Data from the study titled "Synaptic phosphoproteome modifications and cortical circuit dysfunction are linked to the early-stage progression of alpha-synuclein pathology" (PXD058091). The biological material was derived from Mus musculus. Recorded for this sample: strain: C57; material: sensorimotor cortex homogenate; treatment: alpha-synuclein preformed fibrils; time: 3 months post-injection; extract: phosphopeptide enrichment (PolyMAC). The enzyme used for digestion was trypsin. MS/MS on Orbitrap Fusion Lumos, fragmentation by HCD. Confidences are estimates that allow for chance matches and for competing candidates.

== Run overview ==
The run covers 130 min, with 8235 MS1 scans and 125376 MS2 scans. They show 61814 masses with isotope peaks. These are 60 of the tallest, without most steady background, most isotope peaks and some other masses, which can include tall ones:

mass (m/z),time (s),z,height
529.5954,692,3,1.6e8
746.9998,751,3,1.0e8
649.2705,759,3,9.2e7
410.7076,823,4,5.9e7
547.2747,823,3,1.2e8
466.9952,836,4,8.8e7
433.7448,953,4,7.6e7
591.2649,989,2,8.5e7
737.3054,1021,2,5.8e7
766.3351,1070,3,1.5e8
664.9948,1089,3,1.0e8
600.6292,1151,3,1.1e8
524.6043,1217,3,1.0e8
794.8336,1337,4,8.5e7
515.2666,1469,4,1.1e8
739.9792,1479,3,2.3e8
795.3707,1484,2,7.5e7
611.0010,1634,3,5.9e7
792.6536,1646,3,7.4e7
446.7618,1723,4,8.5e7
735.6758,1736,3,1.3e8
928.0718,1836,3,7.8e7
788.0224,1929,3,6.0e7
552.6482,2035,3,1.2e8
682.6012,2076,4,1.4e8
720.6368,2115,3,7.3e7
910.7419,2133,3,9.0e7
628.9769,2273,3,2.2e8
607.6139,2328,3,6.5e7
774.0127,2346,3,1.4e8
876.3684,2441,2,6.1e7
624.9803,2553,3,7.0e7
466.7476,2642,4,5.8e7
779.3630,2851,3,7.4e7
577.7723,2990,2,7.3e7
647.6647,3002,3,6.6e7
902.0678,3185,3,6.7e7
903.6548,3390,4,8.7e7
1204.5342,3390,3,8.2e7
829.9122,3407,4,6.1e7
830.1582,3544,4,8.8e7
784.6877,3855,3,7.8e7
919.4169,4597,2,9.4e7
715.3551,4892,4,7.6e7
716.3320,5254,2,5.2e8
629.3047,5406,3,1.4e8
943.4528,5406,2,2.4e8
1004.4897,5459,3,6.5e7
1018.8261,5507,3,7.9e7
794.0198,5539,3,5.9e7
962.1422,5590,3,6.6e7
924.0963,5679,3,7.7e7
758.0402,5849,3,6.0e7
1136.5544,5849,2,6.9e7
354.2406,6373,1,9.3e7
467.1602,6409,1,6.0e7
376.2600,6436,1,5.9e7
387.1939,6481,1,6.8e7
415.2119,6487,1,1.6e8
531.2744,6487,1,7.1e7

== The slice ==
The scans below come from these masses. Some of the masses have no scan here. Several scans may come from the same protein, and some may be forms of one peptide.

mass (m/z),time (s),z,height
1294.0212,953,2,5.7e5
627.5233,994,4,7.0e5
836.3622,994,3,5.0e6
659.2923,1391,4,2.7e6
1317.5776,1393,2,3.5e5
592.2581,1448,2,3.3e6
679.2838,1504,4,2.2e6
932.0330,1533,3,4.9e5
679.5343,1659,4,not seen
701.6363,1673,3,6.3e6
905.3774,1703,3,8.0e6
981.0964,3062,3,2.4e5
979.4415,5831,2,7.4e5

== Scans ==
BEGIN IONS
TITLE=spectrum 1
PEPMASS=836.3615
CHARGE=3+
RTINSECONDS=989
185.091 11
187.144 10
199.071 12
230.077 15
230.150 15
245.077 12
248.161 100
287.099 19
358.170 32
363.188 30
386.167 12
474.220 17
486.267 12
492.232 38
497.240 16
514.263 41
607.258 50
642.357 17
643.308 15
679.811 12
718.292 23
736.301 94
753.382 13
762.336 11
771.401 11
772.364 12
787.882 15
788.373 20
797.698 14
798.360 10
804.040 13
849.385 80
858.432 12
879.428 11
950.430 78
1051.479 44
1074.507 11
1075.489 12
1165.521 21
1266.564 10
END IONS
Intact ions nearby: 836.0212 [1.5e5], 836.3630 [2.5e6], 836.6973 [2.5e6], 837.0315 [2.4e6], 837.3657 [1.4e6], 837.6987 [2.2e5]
Plausible peptides:
- KNDGVKESSES[+79.9663]TNTTIEDEDTK - 80%
- KNDGVKESS[+79.9663]ESTNTTIEDEDTK - 10%
Positional isomers that this scan does not fully resolve.
Ions assigned, assuming the first: {"y2": 248.161, "y6": 736.301, "y7": 849.385, "y8": 950.430, "y5": 607.258, "y9": 1051.479, "b5": 514.263, "y4": 492.232, "b3": 358.170, "y3": 363.188, "y6-18": 718.292, "y10": 1165.521, "internal NDG": 287.099, "b6": 642.357, "y4-18": 474.220, "b5-17": 497.240, "y2-18": 230.150, "internal ND": 230.077, "b7-18": 753.382, "internal NDGV": 386.167, "b8": 858.432, "a5": 486.267, "internal ED": 245.077, "b13-98^2": 679.811, "b10": 1074.507, "b7": 771.401, "y11": 1266.564}

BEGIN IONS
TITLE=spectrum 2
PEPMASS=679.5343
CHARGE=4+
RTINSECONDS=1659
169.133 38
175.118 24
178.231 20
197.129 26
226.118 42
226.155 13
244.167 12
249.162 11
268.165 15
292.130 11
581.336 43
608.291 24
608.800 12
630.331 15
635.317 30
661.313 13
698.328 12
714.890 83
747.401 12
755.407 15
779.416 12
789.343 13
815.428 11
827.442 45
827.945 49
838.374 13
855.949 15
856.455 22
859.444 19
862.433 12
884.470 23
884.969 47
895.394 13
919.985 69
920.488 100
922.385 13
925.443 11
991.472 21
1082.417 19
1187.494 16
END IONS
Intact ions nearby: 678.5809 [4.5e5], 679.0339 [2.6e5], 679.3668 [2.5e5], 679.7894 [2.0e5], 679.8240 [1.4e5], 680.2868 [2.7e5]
Plausible peptides: unassigned

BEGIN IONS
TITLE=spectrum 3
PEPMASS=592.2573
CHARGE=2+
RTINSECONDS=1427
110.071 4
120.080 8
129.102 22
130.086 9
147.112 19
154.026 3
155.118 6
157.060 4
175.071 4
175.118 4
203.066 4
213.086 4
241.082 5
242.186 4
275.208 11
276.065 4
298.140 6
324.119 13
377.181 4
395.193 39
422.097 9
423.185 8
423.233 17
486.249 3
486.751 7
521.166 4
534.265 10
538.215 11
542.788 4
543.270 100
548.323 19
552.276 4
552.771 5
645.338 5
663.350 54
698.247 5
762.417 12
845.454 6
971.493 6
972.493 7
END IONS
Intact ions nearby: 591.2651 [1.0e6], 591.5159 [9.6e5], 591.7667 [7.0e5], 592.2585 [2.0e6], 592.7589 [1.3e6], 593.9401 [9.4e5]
Plausible peptides:
- [-17.0265]-QET[+79.9663]VDC[+57.0215]LKK - 99%
Ions assigned: {"precursor-98^2": 543.270, "y5": 663.350, "y1-18": 129.102, "y4": 548.323, "y1": 147.112, "y7-98^2": 423.233, "b3-98": 324.119, "y6": 762.417, "y2": 275.208, "b5-98": 538.215, "b3": 422.097, "y1-17": 130.086, "b4-98": 423.185, "y7-98": 845.454, "y5-18": 645.338, "b6-98": 698.247, "b2": 241.082, "internal DC[+57.0215]": 276.065, "b4": 521.166, "internal LK": 242.186, "a2": 213.086}

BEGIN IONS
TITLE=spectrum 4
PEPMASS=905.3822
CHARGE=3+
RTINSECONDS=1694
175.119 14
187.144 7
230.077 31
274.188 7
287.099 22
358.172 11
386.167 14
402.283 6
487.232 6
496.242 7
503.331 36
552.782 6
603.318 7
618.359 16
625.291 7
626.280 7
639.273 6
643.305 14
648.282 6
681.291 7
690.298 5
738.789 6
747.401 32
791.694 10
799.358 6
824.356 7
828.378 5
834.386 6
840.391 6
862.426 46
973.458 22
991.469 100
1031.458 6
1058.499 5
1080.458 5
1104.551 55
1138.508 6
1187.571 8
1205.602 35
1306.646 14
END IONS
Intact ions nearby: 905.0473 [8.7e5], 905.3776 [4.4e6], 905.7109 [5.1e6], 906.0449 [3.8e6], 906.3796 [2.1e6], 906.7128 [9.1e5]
Plausible peptides:
- NDGVKESS[+79.9663]ES[+79.9663]TNTTIEDEDTKVR - 40%
- NDGVKES[+79.9663]SES[+79.9663]TNTTIEDEDTKVR - 20%
- NDGVKESS[+79.9663]EST[+79.9663]NTTIEDEDTKVR - 10%
- NDGVKESSES[+79.9663]T[+79.9663]NTTIEDEDTKVR - 10%
Positional isomers that this scan does not fully resolve.
Ions assigned, assuming the first: {"y8": 991.469, "y9": 1104.551, "y7": 862.426, "y4": 503.331, "y10": 1205.602, "y6": 747.401, "b2": 230.077, "b3": 287.099, "y8-18": 973.458, "y5": 618.359, "b4": 386.167, "y1": 175.119, "y11": 1306.646, "b6": 643.305, "a4": 358.172, "y2": 274.188, "b6-17": 626.280, "y8^2": 496.242, "b6-18": 625.291, "y8-18^2": 487.232, "b8-98": 799.358, "y9^2": 552.782, "y3": 402.283}

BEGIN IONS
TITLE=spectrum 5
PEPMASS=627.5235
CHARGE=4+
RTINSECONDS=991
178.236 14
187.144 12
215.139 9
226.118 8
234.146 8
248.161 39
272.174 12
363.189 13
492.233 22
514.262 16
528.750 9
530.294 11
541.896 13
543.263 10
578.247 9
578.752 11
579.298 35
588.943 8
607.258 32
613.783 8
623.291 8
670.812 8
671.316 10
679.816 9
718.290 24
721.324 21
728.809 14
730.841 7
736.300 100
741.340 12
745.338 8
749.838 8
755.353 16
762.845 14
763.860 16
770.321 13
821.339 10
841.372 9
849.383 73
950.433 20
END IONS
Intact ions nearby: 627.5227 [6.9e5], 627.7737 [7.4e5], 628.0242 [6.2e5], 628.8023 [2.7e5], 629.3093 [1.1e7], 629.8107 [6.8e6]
Plausible peptides:
- KNDGVKES[+79.9663]SESTNTTIEDEDTK - 40%
- KNDGVKESS[+79.9663]ESTNTTIEDEDTK - 35%
- KNDGVKESSES[+79.9663]TNTTIEDEDTK - 10%
Positional isomers that this scan does not fully resolve.
Ions assigned, assuming the first: {"y6": 736.300, "y7": 849.383, "y2": 248.161, "y5": 607.258, "y6-18": 718.290, "y4": 492.233, "y8": 950.433, "b5": 514.262, "b13^2": 728.809, "b14-18^2": 770.321, "y3": 363.189, "internal TI-28": 187.144, "b15-17^2": 821.339, "b13-98^2": 679.816, "internal TI": 215.139, "b10-98^2": 528.750, "b2-17": 226.118}

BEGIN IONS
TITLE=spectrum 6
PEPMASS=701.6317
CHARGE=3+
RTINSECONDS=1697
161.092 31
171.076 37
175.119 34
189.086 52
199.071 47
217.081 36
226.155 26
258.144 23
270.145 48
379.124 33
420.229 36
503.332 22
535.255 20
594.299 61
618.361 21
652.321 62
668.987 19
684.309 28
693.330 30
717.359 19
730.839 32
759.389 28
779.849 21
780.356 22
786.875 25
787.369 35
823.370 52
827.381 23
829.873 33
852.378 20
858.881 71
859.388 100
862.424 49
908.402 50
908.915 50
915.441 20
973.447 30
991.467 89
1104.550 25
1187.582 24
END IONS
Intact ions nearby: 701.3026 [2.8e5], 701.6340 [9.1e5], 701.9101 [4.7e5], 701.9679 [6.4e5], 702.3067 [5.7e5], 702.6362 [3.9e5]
Plausible peptides:
- STVASC[+57.0215]MHRQET[+79.9663]VDC[+57.0215]LK at M+1 - 90%
Ions assigned: {"y14-98^2 iso1": 859.388, "y14-98^2": 858.881, "b2": 189.086, "y13-98^2": 823.370, "y15-98^2": 908.402, "b3-18": 270.145, "b2-18": 171.076, "y3": 420.229, "a2": 161.092, "internal VAS": 258.144, "y12-98^2 iso1": 780.356, "y12-98^2": 779.849, "y4": 535.255, "y6-98": 717.359}

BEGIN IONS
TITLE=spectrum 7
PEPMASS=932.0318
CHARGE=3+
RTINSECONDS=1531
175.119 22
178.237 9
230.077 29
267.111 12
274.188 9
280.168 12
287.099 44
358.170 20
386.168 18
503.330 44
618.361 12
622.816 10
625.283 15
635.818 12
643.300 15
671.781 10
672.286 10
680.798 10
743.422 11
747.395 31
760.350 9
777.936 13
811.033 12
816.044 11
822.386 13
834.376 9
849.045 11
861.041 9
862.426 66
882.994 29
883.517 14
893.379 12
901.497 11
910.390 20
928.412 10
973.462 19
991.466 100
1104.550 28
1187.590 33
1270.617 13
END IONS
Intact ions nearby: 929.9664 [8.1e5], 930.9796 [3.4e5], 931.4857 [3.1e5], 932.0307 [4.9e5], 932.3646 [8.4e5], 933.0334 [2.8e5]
Plausible peptides:
- NDGVKESS[+79.9663]ES[+79.9663]TNTT[+79.9663]IEDEDTKVR - 10%
- NDGVKES[+79.9663]SES[+79.9663]TNTT[+79.9663]IEDEDTKVR - 10%
- NDGVKESS[+79.9663]EST[+79.9663]NTT[+79.9663]IEDEDTKVR - 10%
- NDGVKESS[+79.9663]ES[+79.9663]T[+79.9663]NTTIEDEDTKVR - 5%
Positional isomers that this scan does not fully resolve.
Ions assigned, assuming the first: {"y8": 991.466, "y7": 862.426, "b3": 287.099, "y4": 503.330, "y10-98": 1187.590, "y6": 747.395, "b2": 230.077, "y9": 1104.550, "y1": 175.119, "a4": 358.170, "y8-18": 973.462, "b4": 386.168, "b6": 643.300, "y5": 618.361, "b9-98": 928.412, "y2": 274.188}

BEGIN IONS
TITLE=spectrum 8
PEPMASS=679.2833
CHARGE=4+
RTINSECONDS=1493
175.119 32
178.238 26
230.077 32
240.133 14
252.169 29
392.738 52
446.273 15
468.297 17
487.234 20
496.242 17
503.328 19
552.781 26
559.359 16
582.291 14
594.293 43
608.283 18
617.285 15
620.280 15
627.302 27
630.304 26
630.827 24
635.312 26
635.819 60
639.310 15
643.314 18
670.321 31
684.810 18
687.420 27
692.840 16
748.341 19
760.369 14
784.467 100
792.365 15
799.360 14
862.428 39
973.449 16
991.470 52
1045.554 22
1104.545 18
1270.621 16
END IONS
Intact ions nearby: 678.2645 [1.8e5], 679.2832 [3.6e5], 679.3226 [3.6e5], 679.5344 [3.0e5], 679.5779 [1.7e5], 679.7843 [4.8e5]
Plausible peptides:
- NDGVKES[+79.9663]SES[+79.9663]TNTTIEDEDTKVR - 20%
- NDGVKESS[+79.9663]ES[+79.9663]TNTTIEDEDTKVR - 15%
- NDGVKES[+79.9663]SEST[+79.9663]NTTIEDEDTKVR - 10%
- NDGVKESS[+79.9663]EST[+79.9663]NTTIEDEDTKVR - 10%
Positional isomers that this scan does not fully resolve.
Ions assigned, assuming the first: {"y8": 991.470, "y10-18^2": 594.293, "y7": 862.428, "y1": 175.119, "b2": 230.077, "y4^2": 252.169, "y9^2": 552.781, "y8-18^2": 487.234, "y4": 503.328, "y9": 1104.545, "y8^2": 496.242, "y8-18": 973.449, "b8-98": 799.360}

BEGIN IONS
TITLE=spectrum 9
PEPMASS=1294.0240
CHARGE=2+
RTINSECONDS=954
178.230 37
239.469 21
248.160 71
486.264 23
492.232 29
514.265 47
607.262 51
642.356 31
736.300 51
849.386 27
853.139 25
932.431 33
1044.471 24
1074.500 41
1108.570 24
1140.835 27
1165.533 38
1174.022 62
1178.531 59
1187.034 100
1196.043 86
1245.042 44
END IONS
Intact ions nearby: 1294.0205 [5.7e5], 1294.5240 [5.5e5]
Plausible peptides:
- KNDGVKES[+79.9663]S[+79.9663]ESTNTTIEDEDTK - 15%
- KNDGVKES[+79.9663]SES[+79.9663]TNTTIEDEDTK - 10%
- KNDGVKESSES[+79.9663]T[+79.9663]NTTIEDEDTK - 5%
- KNDGVKESSEST[+79.9663]NTT[+79.9663]IEDEDTK - 5%
Positional isomers that this scan does not fully resolve.
Ions assigned, assuming the first: {"y2": 248.160, "y5": 607.262, "y6": 736.300, "b5": 514.265, "precursor-98^2": 1245.042, "y10": 1165.533, "y8-18": 932.431, "b6": 642.356, "y4": 492.232, "y7": 849.386}

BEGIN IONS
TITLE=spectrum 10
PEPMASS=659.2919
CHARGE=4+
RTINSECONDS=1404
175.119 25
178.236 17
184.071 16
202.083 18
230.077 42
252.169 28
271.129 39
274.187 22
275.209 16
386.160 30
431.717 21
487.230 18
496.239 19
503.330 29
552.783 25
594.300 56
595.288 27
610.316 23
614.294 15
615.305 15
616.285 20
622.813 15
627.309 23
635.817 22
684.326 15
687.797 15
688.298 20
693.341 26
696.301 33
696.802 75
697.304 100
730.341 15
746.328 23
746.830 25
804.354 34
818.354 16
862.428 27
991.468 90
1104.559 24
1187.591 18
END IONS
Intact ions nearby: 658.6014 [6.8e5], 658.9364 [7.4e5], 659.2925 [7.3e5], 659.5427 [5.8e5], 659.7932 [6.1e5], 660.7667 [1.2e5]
Plausible peptides:
- NDGVKESSES[+79.9663]TNTTIEDEDTKVR - 25%
- NDGVKESS[+79.9663]ESTNTTIEDEDTKVR - 20%
- NDGVKESSESTNTT[+79.9663]IEDEDTKVR - 15%
- NDGVKESSEST[+79.9663]NTTIEDEDTKVR - 15%
Positional isomers that this scan does not fully resolve.
Ions assigned, assuming the first: {"y8": 991.468, "y10-18^2": 594.300, "b2": 230.077, "y4": 503.330, "y4^2": 252.169, "y7": 862.428, "y9^2": 552.783, "y1": 175.119, "y9": 1104.559, "y2": 274.187, "y7^2": 431.717, "y8^2": 496.239, "y10-18": 1187.591, "a2": 202.083, "y8-18^2": 487.230, "b7": 730.341}

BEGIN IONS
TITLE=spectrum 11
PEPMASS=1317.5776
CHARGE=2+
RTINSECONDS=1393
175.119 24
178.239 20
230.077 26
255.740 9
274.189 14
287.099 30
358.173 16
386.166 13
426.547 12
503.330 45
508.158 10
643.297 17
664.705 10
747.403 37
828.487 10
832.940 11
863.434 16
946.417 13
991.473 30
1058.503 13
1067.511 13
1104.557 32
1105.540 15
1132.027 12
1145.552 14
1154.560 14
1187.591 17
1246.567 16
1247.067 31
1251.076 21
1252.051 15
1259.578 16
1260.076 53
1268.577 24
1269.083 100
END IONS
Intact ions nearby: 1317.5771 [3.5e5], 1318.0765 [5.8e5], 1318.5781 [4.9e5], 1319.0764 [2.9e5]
Plausible peptides:
- NDGVKESSES[+79.9663]TNTTIEDEDTKVR - 30%
- NDGVKESSESTNTT[+79.9663]IEDEDTKVR - 25%
- NDGVKESSEST[+79.9663]NTTIEDEDTKVR - 15%
- NDGVKESSESTNT[+79.9663]TIEDEDTKVR - 10%
Positional isomers that this scan does not fully resolve.
Ions assigned, assuming the first: {"y4": 503.330, "y6": 747.403, "y9": 1104.557, "y8": 991.473, "b3": 287.099, "b2": 230.077, "y1": 175.119, "precursor-98^2": 1268.577, "b6": 643.297, "y10-18": 1187.591, "a4": 358.173, "y22-17^2": 1252.051, "y2": 274.189, "b9": 946.417, "b4": 386.166}

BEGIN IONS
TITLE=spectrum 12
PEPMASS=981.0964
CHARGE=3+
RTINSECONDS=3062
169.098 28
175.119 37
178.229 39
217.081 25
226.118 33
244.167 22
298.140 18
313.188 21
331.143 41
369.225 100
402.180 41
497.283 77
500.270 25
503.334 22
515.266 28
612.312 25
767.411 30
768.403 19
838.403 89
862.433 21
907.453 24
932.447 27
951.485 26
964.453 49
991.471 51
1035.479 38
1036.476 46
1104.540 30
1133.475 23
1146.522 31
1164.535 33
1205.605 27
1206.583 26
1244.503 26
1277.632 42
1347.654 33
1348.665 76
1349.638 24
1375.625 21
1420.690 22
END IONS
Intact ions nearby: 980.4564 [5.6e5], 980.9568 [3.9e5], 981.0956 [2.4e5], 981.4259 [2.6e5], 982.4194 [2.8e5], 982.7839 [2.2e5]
Plausible peptides:
- SSSS[+79.9663]VQLMESSESTNTTIEDEDTKVR at M+1 - 20%
- S[+79.9663]SSSVQLMESSESTNTTIEDEDTKVR at M+1 - 20%
- SSS[+79.9663]SVQLMESSESTNTTIEDEDTKVR at M+1 - 15%
- SS[+79.9663]SSVQLMESSESTNTTIEDEDTKVR at M+1 - 10%
Positional isomers that this scan does not fully resolve.
Ions assigned, assuming the first: {"y8": 991.471, "y1": 175.119, "y9": 1104.540, "y10": 1205.605, "y4": 503.334, "y12": 1420.690, "y7": 862.433}

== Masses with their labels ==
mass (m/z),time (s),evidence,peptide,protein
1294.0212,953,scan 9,KNDGVKES[+79.9663]S[+79.9663]ESTNTTIEDEDTK (only a guess),"Camk2a, if the peptide is right"
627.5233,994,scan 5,KNDGVKES[+79.9663]SESTNTTIEDEDTK (site uncertain),Camk2a
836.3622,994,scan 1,KNDGVKESSES[+79.9663]TNTTIEDEDTK (site uncertain),Camk2a
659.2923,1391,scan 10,NDGVKESSES[+79.9663]TNTTIEDEDTKVR (only a guess),"Camk2a, if the peptide is right"
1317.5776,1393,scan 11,NDGVKESSES[+79.9663]TNTTIEDEDTKVR (site uncertain),Camk2a
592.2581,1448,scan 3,[-17.0265]-QET[+79.9663]VDC[+57.0215]LKK,Camk2a (or a close relative)
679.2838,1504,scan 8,NDGVKES[+79.9663]SES[+79.9663]TNTTIEDEDTKVR (only a guess),"Camk2a, if the peptide is right"
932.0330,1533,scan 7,NDGVKESS[+79.9663]ES[+79.9663]TNTT[+79.9663]IEDEDTKVR (only a guess),"Camk2a, if the peptide is right"
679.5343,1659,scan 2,not assigned,-
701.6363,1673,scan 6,STVASC[+57.0215]MHRQET[+79.9663]VDC[+57.0215]LK at M+1,Camk2a
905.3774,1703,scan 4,NDGVKESS[+79.9663]ES[+79.9663]TNTTIEDEDTKVR (only a guess),"Camk2a, if the peptide is right"
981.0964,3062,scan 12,SSSS[+79.9663]VQLMESSESTNTTIEDEDTKVR at M+1 (only a guess),"a variant or close relative of Camk2a, if the peptide is right"
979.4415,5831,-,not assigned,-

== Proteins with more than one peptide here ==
- Scans 1, 3, 5, 6 and 11: 4 peptides of Calcium/calmodulin-dependent protein kinase type II subunit alpha (Camk2a, P11798). These scans cover residues 275-292 and 323-346 of its 478 residues. 1 of the peptides could also come from a close relative. Scans 4, 7, 8, 9, 10 and 12 may belong here too.